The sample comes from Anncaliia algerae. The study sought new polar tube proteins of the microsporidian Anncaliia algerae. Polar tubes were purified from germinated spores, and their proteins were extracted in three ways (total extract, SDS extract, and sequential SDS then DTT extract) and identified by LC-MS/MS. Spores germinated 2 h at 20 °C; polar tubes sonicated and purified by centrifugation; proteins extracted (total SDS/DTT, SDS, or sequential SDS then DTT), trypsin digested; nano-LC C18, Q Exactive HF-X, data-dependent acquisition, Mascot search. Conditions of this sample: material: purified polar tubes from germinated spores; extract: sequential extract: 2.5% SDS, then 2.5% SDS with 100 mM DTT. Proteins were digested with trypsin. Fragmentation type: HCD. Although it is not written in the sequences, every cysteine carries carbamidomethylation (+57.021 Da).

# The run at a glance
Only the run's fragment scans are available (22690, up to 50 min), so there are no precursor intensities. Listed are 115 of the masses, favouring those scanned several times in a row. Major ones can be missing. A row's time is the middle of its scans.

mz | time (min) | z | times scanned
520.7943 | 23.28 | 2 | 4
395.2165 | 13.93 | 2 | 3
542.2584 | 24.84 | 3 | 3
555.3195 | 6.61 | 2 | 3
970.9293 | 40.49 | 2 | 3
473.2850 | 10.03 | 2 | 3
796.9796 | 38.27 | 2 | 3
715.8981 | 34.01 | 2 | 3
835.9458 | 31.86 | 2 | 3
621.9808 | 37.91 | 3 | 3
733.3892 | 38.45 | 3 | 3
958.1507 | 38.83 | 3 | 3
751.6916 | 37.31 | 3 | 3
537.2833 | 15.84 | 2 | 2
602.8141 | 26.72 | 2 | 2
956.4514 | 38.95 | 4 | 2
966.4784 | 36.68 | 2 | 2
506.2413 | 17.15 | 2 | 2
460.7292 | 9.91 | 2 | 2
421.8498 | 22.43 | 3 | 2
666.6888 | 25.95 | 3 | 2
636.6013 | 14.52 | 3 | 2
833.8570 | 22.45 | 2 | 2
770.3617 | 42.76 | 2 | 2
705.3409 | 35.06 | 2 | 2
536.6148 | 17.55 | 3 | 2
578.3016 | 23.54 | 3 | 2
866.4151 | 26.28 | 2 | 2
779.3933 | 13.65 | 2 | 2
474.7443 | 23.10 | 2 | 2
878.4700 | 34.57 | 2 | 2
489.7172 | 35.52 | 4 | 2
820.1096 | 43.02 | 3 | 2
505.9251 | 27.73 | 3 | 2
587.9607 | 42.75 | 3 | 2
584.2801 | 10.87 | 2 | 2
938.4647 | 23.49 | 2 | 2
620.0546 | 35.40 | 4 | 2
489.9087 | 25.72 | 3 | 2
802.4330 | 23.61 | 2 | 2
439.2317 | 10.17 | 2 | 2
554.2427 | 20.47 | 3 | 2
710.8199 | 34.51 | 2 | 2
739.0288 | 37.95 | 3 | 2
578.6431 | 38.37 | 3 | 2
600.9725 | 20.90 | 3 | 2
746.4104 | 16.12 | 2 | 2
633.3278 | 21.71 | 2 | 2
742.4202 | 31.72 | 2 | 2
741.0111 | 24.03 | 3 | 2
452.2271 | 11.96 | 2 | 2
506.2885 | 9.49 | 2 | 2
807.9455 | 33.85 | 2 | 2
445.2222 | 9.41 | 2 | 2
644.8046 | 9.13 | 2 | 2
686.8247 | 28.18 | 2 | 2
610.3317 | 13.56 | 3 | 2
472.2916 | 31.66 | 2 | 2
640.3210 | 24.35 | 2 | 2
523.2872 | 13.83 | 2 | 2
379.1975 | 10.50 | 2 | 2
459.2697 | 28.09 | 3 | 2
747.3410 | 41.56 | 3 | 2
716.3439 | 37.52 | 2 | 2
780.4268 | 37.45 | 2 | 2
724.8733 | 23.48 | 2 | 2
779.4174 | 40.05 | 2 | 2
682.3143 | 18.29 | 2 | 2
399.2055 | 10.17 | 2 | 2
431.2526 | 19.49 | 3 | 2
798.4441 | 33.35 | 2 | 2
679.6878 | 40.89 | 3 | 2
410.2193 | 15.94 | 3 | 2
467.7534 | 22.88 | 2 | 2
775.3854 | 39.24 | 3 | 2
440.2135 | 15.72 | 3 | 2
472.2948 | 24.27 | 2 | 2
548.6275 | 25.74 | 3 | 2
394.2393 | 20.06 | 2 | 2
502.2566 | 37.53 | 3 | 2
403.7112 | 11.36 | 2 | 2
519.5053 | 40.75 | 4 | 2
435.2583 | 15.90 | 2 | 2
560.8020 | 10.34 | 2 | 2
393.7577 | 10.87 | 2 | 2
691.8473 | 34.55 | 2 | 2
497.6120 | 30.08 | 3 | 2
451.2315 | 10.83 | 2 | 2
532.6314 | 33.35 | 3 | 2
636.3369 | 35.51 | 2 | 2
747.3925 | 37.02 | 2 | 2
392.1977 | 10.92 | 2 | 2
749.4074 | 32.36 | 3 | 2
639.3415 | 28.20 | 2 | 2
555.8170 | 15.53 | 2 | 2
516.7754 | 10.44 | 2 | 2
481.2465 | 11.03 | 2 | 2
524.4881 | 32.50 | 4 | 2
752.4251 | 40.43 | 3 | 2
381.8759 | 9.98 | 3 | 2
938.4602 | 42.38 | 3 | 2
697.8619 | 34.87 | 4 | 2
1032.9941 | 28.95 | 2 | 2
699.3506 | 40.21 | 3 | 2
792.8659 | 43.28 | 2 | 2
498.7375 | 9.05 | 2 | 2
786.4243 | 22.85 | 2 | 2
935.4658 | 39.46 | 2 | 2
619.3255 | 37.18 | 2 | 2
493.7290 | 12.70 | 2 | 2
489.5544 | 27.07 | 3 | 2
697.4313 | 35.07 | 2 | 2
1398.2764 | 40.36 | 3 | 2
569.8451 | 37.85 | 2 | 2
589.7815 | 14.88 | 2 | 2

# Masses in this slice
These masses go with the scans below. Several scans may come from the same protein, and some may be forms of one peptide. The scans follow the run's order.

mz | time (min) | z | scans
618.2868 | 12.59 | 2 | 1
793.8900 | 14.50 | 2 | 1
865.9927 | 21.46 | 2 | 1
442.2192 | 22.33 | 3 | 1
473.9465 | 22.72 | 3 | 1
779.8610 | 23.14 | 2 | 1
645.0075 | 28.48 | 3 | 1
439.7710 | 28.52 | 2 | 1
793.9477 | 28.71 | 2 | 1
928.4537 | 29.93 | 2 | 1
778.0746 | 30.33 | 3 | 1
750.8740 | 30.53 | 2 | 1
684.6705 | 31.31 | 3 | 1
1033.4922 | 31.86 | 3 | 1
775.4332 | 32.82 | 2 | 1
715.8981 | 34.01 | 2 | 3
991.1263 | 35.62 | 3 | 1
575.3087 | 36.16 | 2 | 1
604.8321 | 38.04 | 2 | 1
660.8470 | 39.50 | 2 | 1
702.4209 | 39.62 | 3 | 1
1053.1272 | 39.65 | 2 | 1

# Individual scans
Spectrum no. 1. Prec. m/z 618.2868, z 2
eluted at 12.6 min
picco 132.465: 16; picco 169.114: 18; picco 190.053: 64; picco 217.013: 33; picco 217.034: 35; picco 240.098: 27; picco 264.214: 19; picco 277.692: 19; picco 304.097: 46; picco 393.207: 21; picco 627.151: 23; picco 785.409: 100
Matches:
1. [Acetyl]-M[Oxidation]NFPCQRPK, probability 0.90
Fragment assignments: {"b1": 190.053, "b2-CH4SO": 240.098, "b2": 304.097, "y6 2+": 393.207, "y6": 785.409}

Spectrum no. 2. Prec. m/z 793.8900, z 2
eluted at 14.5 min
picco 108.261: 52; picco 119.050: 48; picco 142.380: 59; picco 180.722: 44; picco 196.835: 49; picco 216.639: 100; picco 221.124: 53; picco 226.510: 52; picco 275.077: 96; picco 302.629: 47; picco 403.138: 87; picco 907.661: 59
Matches:
1. NCQVQTLHTNFPK, probability 0.60
Fragment assignments: {"b2": 275.077, "b3": 403.138}

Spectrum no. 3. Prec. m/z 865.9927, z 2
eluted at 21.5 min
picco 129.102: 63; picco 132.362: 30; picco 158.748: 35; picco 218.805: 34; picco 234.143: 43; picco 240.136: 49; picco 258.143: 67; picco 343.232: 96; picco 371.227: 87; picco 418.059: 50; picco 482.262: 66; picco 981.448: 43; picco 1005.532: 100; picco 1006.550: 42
Matches:
1. LSGILNKPANQITFSK, probability 0.90
Fragment assignments: {"y1-H2O": 129.102, "y2": 234.143, "b3-H2O": 240.136, "b3": 258.143, "a4": 343.232, "b4": 371.227, "y4": 482.262, "y9": 1005.532}

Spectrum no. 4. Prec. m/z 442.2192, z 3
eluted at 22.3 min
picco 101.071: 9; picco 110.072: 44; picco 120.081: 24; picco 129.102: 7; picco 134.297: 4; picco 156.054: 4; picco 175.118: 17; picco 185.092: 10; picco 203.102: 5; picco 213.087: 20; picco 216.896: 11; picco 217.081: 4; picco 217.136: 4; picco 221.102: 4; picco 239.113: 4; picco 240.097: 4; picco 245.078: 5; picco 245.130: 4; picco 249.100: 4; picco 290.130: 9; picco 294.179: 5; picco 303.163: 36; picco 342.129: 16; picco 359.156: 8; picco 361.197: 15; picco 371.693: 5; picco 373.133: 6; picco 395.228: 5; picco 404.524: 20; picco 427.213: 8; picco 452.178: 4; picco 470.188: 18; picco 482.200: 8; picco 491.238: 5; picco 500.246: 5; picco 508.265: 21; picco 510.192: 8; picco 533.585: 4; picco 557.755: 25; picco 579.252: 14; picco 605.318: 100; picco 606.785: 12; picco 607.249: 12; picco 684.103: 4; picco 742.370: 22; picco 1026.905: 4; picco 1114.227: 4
Matches:
1. LPDEQHPFWR, probability 0.99
Fragment assignments: {"Imm-Q": 101.071, "Imm-H": 110.072, "Imm-F": 120.081, "y1": 175.118, "int PD-CO": 185.092, "int PD": 213.087, "int DE-CO": 217.081, "int DE": 245.078, "y4 2+": 303.163, "int PDE": 342.129, "y2": 361.197, "y5 2+": 371.693, "int DEQ": 373.133, "y9 3+": 404.524, "int PDEQ": 470.188, "y3-NH3": 491.238, "y7 2+": 500.246, "y3": 508.265, "int DEQH": 510.192, "y8 2+": 557.755, "y4": 605.318, "int PDEQH": 607.249, "y5": 742.370}

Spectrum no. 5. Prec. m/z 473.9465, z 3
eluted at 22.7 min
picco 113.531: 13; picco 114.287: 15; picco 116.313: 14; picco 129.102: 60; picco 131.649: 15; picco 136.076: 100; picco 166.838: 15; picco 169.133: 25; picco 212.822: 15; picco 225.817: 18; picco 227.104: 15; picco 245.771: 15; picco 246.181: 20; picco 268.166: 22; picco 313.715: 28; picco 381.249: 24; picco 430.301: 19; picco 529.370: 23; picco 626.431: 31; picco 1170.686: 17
Matches:
1. LKYPEYPVAIVK, probability 0.90
Fragment assignments: {"y1-H2O": 129.102, "Imm-Y": 136.076, "int PE": 227.104, "y2": 246.181, "int PVA": 268.166, "y6 2+": 313.715, "int PVAI": 381.249, "y4": 430.301, "y5": 529.370}

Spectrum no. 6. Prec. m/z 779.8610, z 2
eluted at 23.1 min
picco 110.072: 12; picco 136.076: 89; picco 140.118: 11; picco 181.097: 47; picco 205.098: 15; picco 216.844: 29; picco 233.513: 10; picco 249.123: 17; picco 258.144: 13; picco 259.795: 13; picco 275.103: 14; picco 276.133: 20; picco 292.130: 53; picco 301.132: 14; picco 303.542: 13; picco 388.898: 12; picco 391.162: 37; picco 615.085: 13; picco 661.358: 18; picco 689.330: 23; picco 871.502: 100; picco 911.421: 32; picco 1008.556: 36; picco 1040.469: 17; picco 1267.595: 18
Matches:
1. YQLNEGDGAFYGPK, probability 0.60
Fragment assignments: {"Imm-Y": 136.076, "b2-NH3": 275.103, "int GAF": 276.133, "b2": 292.130, "int DGAF": 391.162, "y13-H2O 2+": 689.330, "y9": 911.421, "y10": 1040.469, "y12": 1267.595}

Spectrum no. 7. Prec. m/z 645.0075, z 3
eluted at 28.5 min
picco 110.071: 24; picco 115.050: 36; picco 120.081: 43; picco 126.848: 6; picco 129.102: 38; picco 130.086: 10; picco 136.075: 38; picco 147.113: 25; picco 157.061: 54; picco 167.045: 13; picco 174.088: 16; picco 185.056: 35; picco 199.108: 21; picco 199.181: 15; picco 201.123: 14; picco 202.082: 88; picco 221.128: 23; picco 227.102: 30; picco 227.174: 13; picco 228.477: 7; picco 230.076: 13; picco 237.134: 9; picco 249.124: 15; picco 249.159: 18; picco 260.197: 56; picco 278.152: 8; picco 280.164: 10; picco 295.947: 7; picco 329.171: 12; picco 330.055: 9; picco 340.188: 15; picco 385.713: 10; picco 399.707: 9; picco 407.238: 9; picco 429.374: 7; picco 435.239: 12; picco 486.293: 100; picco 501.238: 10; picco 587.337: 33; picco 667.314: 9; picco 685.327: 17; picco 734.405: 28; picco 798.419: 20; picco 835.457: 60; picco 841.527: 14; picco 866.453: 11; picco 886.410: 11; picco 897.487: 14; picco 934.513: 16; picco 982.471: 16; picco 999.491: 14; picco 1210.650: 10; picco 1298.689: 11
Matches:
1. SNPTVHSYLVTFTPELK, probability 0.99
Fragment assignments: {"Imm-H": 110.071, "Imm-F": 120.081, "y1-H2O": 129.102, "y1-NH3": 130.086, "Imm-Y": 136.075, "y1": 147.113, "a2": 174.088, "b2-NH3": 185.056, "int PT": 199.108, "int TV": 201.123, "b2": 202.082, "int TF-CO": 221.128, "int PE": 227.102, "int VH": 237.134, "int TF": 249.124, "y2": 260.197, "int PEL": 340.188, "y4": 486.293, "y5": 587.337, "int PTVHSY": 685.327, "y6": 734.405, "y7": 835.457, "y15 2+": 866.453, "b8": 886.410, "y8": 934.513, "b9-NH3": 982.471, "b9": 999.491, "y10": 1210.650}

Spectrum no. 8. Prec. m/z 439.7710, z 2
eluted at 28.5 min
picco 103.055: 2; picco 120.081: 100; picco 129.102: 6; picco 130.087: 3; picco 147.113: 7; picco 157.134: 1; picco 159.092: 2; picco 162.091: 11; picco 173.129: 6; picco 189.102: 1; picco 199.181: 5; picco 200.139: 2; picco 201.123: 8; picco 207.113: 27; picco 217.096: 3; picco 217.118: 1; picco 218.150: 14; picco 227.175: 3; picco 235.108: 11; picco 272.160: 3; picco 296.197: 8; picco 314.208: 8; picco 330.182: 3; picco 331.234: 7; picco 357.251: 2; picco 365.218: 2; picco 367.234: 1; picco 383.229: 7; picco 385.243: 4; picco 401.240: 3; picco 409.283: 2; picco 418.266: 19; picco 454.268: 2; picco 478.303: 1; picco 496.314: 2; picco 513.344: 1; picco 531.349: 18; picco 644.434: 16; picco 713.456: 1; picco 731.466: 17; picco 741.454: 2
Matches:
1. FSIISLAK, probability 0.99
Fragment assignments: {"Imm-F": 120.081, "y1-H2O": 129.102, "y1-NH3": 130.087, "y1": 147.113, "int II-CO": 199.181, "y2-H2O": 200.139, "y2-NH3": 201.123, "a2": 207.113, "b2-H2O": 217.096, "y2": 218.150, "int II": 227.175, "b2": 235.108, "int SLA": 272.160, "y3-NH3": 314.208, "b3-H2O": 330.182, "y3": 331.234, "int ISLA": 385.243, "y4-NH3": 401.240, "y4": 418.266, "y5-H2O": 513.344, "y5": 531.349, "y6": 644.434, "y7-H2O": 713.456, "y7": 731.466}

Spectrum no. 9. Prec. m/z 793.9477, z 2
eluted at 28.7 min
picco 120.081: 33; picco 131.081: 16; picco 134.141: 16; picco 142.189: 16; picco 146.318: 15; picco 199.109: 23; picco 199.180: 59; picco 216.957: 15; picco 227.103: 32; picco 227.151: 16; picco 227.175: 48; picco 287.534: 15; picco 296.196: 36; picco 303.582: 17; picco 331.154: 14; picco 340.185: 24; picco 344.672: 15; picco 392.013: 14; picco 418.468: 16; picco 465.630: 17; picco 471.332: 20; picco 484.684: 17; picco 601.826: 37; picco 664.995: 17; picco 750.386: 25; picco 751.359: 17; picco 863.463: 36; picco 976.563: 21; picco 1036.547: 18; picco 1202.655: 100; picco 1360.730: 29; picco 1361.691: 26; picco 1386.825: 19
Matches:
1. ILSAPEIIFGNEKR, probability 0.90
Fragment assignments: {"Imm-F": 120.081, "int PE-CO": 199.109, "a2": 199.180, "int PE": 227.103, "b2": 227.175, "b3-H2O": 296.196, "int PEI": 340.185, "y10 2+": 601.826, "y6": 750.386, "y7": 863.463, "y8": 976.563, "y10": 1202.655, "y12": 1360.730}

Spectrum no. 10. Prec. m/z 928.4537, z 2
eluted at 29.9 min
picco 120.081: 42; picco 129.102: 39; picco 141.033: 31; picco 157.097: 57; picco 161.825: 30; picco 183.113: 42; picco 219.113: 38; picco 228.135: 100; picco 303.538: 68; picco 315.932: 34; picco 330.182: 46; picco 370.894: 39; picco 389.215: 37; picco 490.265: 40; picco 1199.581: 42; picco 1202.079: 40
Matches:
1. GVAFAFDGINQM[Oxidation]VTNQK, probability 0.90
Fragment assignments: {"Imm-F": 120.081, "a2": 129.102, "b2": 157.097, "int AF": 219.113, "b3": 228.135, "y3": 389.215, "y4": 490.265}

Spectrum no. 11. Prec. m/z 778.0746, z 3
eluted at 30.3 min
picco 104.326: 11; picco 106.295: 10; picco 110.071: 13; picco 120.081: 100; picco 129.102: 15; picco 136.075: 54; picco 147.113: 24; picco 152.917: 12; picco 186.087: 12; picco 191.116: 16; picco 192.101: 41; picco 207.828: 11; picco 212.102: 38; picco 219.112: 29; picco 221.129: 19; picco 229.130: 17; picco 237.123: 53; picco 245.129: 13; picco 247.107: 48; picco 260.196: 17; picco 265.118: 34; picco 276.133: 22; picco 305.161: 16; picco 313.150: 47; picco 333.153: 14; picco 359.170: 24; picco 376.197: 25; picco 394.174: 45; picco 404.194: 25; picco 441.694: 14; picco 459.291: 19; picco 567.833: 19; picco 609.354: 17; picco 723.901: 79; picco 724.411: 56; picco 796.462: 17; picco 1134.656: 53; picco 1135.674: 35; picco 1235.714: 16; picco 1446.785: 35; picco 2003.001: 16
Matches:
1. YTFAGGAFAPNTPAGLHSLAQLK, probability 0.90
Fragment assignments: {"Imm-H": 110.071, "Imm-F": 120.081, "y1-H2O": 129.102, "Imm-Y": 136.075, "y1": 147.113, "int AGG": 186.087, "int FA-CO": 191.116, "int PN": 212.102, "int FA": 219.112, "a2": 237.123, "b2-H2O": 247.107, "y2": 260.196, "b2": 265.118, "int FAG": 276.133, "int PNT": 313.150, "int FAGG": 333.153, "b3-H2O": 394.174, "y4": 459.291, "y11 2+": 567.833, "y12-H2O 2+": 609.354, "y14 2+": 723.901, "y7": 796.462, "y11": 1134.656, "y12": 1235.714, "y14": 1446.785}

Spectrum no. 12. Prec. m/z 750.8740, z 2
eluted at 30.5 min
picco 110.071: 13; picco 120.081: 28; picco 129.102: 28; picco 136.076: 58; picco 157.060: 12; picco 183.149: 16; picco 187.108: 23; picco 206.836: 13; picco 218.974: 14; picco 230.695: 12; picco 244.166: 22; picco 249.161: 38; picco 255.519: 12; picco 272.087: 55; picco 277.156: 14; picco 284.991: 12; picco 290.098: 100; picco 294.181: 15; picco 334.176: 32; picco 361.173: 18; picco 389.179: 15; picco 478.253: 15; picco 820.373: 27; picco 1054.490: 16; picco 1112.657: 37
Matches:
1. IYGISFPSTQEMK, probability 0.90
Fragment assignments: {"Imm-F": 120.081, "y1-H2O": 129.102, "Imm-Y": 136.076, "a2": 249.161, "b2": 277.156, "b3": 334.176, "y3-H2O": 389.179, "y7": 820.373, "y9": 1054.490}

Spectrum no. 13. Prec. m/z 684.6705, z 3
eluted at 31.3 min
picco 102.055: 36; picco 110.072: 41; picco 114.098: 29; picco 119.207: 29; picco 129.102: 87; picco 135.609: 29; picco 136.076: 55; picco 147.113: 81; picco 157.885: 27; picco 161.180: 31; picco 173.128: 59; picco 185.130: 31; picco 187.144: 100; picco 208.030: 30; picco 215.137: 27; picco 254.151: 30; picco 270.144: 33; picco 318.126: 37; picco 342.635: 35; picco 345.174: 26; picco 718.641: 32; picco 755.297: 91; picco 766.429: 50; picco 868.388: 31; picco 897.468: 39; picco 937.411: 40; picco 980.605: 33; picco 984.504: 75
Matches:
1. HSSNEEALSISMYETIIK, probability 0.90
Fragment assignments: {"Imm-E": 102.055, "Imm-H": 110.072, "y1-H2O": 129.102, "Imm-Y": 136.076, "y1": 147.113, "int AL": 185.130, "y3 2+": 187.144, "int TI": 215.137, "b6 2+": 342.635, "b7": 755.297, "y6": 766.429, "b8": 868.388, "y7": 897.468, "b9-H2O": 937.411, "y8": 984.504}

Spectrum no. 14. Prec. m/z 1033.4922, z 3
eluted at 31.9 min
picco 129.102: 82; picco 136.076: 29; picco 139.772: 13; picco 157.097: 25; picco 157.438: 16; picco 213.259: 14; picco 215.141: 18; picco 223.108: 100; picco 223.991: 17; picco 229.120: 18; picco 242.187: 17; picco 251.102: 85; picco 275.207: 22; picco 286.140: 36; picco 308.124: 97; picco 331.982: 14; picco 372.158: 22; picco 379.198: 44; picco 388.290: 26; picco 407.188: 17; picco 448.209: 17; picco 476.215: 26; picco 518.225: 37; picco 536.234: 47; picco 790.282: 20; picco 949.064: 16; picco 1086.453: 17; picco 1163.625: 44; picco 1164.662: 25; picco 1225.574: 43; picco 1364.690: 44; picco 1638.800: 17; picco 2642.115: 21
Matches:
1. SYGVEIPTNYSYSCINSPSEYEAVLKK, probability 0.90
Fragment assignments: {"y1-H2O": 129.102, "Imm-Y": 136.076, "int GV": 157.097, "a2": 223.108, "int VE": 229.120, "int LK": 242.187, "b2": 251.102, "y2": 275.207, "int GVE": 286.140, "b3": 308.124, "a4": 379.198, "y3": 388.290, "b4": 407.188, "int PTNY": 476.215, "b5-H2O": 518.225, "b5": 536.234, "y10": 1163.625, "y21 2+": 1225.574, "y12": 1364.690}

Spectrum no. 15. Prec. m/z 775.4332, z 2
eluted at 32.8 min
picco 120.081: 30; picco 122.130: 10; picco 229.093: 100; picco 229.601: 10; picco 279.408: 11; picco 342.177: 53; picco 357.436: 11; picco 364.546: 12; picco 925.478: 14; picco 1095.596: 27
Matches:
1. NNLIGITYLTAAASK, probability 0.60
Fragment assignments: {"b2": 229.093, "b3": 342.177, "y11": 1095.596}

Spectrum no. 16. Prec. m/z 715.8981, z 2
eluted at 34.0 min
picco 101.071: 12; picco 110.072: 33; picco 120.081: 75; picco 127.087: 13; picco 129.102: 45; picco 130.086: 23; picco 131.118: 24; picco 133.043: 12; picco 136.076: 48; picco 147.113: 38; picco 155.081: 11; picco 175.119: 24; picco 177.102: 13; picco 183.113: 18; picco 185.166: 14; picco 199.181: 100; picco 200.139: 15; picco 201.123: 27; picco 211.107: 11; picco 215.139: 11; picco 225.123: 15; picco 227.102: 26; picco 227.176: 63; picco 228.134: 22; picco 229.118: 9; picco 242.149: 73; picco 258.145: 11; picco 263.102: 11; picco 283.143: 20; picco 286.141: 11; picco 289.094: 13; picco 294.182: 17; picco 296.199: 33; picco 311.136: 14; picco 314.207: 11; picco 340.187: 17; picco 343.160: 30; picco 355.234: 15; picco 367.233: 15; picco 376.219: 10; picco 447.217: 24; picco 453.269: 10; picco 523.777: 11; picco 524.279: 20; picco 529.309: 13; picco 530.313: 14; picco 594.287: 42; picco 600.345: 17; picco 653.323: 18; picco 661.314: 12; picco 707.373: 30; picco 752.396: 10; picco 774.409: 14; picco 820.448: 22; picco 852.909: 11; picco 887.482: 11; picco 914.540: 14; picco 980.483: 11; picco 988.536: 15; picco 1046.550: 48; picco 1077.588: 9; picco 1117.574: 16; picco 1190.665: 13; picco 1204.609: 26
Against scan 9, the neutral mass is about 156.10 Da lighter. Recurring here: that scan's b2. Shifted by that mass, divided by the ion's charge: that scan's y6 to 594.287 (y5 here), y7 to 707.373 (y6 here), y8 to 820.448 (y7 here), y10 to 1046.550 (y9 here), y10 2+ to 523.777 (y9 2+ here).
Matches:
1. ILSAPEIIFGNEK, probability 0.99
Fragment assignments: {"Imm-F": 120.081, "y1-H2O": 129.102, "y1-NH3": 130.086, "y1": 147.113, "int LS-H2O": 183.113, "a2": 199.181, "int LS": 201.123, "int PE": 227.102, "b2": 227.176, "y2-H2O": 258.145, "b3-H2O": 296.199, "b3": 314.207, "int PEI": 340.187, "b4-H2O": 367.233, "y4": 447.217, "int PEII": 453.269, "y9 2+": 523.777, "y5": 594.287, "y6": 707.373, "y7": 820.448, "y9": 1046.550, "y10": 1117.574, "y11": 1204.609}

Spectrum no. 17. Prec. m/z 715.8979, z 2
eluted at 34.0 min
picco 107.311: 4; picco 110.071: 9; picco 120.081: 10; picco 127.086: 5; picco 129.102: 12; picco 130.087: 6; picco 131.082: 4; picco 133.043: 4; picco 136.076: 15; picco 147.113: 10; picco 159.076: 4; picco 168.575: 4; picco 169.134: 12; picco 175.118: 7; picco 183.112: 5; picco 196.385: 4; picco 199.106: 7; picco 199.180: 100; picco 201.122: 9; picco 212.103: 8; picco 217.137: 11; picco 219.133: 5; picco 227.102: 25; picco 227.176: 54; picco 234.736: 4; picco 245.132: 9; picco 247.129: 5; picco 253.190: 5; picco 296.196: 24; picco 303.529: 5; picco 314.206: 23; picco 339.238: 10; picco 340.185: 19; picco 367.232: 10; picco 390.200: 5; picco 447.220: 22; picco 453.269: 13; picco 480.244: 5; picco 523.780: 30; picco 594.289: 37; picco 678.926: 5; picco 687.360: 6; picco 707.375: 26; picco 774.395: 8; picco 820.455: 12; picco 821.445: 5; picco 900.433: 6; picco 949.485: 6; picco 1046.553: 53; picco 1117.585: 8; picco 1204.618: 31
Same precursor as scan 16 and at about the same time. The peaks in common include scan 16's y4, y5, y6, y7, y9, y9 2+, y10 and y11.
Matches:
1. ILSAPEIIFGNEK, probability 0.99
Fragment assignments: {"Imm-F": 120.081, "y1-H2O": 129.102, "y1-NH3": 130.087, "int SA-CO": 131.082, "y1": 147.113, "int SA": 159.076, "int LS-H2O": 183.112, "int PE-CO": 199.106, "a2": 199.180, "int LS": 201.122, "int PE": 227.102, "b2": 227.176, "b3-H2O": 296.196, "b3": 314.206, "int PEI": 340.185, "b4-H2O": 367.232, "y3": 390.200, "y4": 447.220, "int PEII": 453.269, "y9 2+": 523.780, "y5": 594.289, "y6": 707.375, "y7": 820.455, "y9": 1046.553, "y10": 1117.585, "y11": 1204.618}

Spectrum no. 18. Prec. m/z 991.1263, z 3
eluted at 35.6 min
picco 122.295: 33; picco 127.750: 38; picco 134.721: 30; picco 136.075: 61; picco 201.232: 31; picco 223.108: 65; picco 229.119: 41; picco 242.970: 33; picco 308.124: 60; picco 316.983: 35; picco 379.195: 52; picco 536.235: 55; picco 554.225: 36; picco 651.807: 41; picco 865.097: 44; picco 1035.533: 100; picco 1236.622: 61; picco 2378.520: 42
Matches:
1. SYGVEIPTNYSYSCINSPSEYEAVLK picked at isotope +1, probability 0.35
2. SYGVEIPTN[Deamidated]YSYSCINSPSEYEAVLK, probability 0.20
Fragment assignments (first sequence): {"Imm-Y": 136.075, "a2": 223.108, "int VE": 229.119, "b3": 308.124, "b5": 536.235, "y9": 1035.533, "y11": 1236.622}

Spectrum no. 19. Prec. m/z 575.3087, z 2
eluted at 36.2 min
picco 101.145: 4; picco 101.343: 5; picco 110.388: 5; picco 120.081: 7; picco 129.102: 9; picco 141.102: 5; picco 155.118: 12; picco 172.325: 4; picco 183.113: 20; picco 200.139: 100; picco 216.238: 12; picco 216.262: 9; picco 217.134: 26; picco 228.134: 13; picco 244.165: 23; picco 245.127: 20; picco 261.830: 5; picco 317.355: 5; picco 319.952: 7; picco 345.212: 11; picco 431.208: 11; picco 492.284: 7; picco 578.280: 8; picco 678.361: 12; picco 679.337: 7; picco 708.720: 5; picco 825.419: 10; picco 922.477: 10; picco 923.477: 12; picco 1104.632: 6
Matches:
1. NLPFWFTPK, probability 0.99
Fragment assignments: {"Imm-F": 120.081, "y1-H2O": 129.102, "a2": 200.139, "int PF-CO": 217.134, "b2": 228.134, "y2": 244.165, "int PF": 245.127, "y3": 345.212, "int PFW": 431.208, "y4": 492.284, "y5": 678.361, "y6": 825.419, "y7": 922.477}

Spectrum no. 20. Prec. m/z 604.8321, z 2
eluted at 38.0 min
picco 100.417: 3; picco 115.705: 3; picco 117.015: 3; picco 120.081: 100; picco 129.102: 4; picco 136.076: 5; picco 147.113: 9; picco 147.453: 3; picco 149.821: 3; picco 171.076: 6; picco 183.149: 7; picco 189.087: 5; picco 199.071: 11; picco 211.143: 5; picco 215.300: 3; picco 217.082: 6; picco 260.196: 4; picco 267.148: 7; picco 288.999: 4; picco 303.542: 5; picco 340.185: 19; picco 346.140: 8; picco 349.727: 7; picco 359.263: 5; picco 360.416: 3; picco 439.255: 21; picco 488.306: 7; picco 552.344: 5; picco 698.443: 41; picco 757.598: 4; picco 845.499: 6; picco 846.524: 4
Matches:
1. ESFFPIEVLK, probability 0.99
Fragment assignments: {"Imm-F": 120.081, "y1-H2O": 129.102, "y1": 147.113, "int PI-CO": 183.149, "a2": 189.087, "b2-H2O": 199.071, "int PI": 211.143, "b2": 217.082, "y2": 260.196, "int PIE": 340.185, "b3-H2O": 346.140, "y6 2+": 349.727, "y3": 359.263, "int PIEV": 439.255, "y4": 488.306, "y6": 698.443}

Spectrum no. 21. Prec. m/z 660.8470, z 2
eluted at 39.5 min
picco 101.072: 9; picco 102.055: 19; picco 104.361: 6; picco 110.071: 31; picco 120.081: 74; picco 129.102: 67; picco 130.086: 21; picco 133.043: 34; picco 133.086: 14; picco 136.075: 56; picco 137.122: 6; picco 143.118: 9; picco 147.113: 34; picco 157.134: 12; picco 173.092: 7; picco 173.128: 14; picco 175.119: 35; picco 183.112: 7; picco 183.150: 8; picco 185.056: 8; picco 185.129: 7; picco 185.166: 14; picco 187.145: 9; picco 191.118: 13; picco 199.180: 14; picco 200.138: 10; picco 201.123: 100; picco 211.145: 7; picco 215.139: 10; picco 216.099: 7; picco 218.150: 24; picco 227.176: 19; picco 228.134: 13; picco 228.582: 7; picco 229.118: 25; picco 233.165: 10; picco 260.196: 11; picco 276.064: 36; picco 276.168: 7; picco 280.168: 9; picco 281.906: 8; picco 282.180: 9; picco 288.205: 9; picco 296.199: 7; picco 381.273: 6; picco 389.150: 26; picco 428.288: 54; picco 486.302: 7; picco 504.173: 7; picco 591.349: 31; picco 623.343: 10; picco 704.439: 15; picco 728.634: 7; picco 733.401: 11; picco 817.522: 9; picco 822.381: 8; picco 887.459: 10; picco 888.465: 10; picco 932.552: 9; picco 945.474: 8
Matches:
1. DICDLIYPIAK, probability 0.99
Fragment assignments: {"y1-H2O": 129.102, "y1-NH3": 130.086, "Imm-C(cam)": 133.043, "Imm-Y": 136.075, "y1": 147.113, "y2-H2O": 200.138, "a2": 201.123, "y2": 218.150, "b2": 229.118, "int PIA": 282.180, "b3": 389.150, "y4": 428.288, "b4": 504.173, "y5": 591.349, "y6": 704.439, "y7": 817.522, "y8": 932.552}

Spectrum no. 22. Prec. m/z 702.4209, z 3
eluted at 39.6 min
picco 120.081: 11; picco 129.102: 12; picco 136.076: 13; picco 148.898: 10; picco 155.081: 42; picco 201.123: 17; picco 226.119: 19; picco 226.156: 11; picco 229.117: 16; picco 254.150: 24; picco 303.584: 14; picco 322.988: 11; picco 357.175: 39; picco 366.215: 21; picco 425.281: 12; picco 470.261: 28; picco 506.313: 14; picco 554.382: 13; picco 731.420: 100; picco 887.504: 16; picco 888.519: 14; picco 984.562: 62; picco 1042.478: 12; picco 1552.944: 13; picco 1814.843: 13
Matches:
1. DIQIVKPTILPGVPQIFAR, probability 0.90
Fragment assignments: {"Imm-F": 120.081, "int PG": 155.081, "a2": 201.123, "int PQ": 226.119, "int KP": 226.156, "b2": 229.117, "int PGV": 254.150, "b3": 357.175, "y6 2+": 366.215, "b4": 470.261, "y4": 506.313, "y6": 731.420, "y8": 887.504, "y9": 984.562}

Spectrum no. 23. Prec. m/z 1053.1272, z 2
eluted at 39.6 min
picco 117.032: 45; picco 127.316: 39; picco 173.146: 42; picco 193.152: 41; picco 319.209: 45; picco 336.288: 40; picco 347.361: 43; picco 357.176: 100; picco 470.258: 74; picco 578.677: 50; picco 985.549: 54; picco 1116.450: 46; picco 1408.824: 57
Matches:
1. DIQIVKPTILPGVPQIFAR, probability 0.60
Fragment assignments: {"b3": 357.176, "b4": 470.258, "y13": 1408.824}

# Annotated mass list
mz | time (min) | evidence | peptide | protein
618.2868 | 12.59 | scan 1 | [Acetyl]-M[Oxidation]NFPCQRPK | Piwi domain-containing protein (A0A059EY11)
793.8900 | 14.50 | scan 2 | NCQVQTLHTNFPK (uncertain) | Piwi domain-containing protein (A0A059EY11), if the peptide is right
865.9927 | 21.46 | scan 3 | LSGILNKPANQITFSK | Piwi domain-containing protein (A0A059EY11)
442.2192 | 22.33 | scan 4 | LPDEQHPFWR | Piwi domain-containing protein (A0A059EY11)
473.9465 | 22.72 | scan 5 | LKYPEYPVAIVK | Piwi domain-containing protein (A0A059EY11)
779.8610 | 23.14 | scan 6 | YQLNEGDGAFYGPK (uncertain) | Probable threonine--tRNA ligase, cytoplasmic (A0A059EYF6), if the peptide is right
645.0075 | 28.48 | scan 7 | SNPTVHSYLVTFTPELK | Piwi domain-containing protein (A0A059EY11)
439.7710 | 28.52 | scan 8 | FSIISLAK | Piwi domain-containing protein (A0A059EY11)
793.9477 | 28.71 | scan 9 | ILSAPEIIFGNEKR | Piwi domain-containing protein (A0A059EY11)
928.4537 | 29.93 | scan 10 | GVAFAFDGINQM[Oxidation]VTNQK | Piwi domain-containing protein (A0A059EY11)
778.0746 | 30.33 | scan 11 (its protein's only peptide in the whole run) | YTFAGGAFAPNTPAGLHSLAQLK | Ribosomal protein L37a (A0A059EZL8) (rests on one peptide)
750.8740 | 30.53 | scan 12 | IYGISFPSTQEMK | Probable threonine--tRNA ligase, cytoplasmic (A0A059EYF6)
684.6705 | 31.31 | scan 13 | HSSNEEALSISMYETIIK | Piwi domain-containing protein (A0A059EY11)
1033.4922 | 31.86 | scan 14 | SYGVEIPTNYSYSCINSPSEYEAVLKK | Piwi domain-containing protein (A0A059EY11)
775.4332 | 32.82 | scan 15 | NNLIGITYLTAAASK (uncertain) | Uncharacterized protein (A0A059F631), if the peptide is right
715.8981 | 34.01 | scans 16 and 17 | ILSAPEIIFGNEK | Piwi domain-containing protein (A0A059EY11)
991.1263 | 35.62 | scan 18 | SYGVEIPTNYSYSCINSPSEYEAVLK picked at isotope +1 (only a guess) | Piwi domain-containing protein (A0A059EY11), if the peptide is right
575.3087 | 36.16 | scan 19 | NLPFWFTPK | Probable threonine--tRNA ligase, cytoplasmic (A0A059EYF6)
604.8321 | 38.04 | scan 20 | ESFFPIEVLK | Piwi domain-containing protein (A0A059EY11)
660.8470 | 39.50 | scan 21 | DICDLIYPIAK | Uncharacterized protein (A0A059F631)
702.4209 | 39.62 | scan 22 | DIQIVKPTILPGVPQIFAR | AMP-dependent synthetase/ligase domain-containing protein (A0A059F524)
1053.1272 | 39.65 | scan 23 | DIQIVKPTILPGVPQIFAR (uncertain) | AMP-dependent synthetase/ligase domain-containing protein (A0A059F524), if the peptide is right

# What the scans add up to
- Scans 1, 3, 4, 5, 7, 8, 9, 10, 13, 14, 16, 17 and 20: 12 peptides of Piwi domain-containing protein (H312_02661, A0A059EY11). These scans cover residues 1-9, 27-43, 60-76, 100-117, 202-211, 235-250, 268-279, 284-293, 360-373, 398-405 and 424-450 of its 789 residues. Scans 2 and 18 may belong here too.
- Scans 12 and 19: 2 peptides of Probable threonine--tRNA ligase, cytoplasmic (H312_02839, A0A059EYF6). These scans cover residues 157-169 and 465-473 of its 599 residues. Scan 6 may belong here too.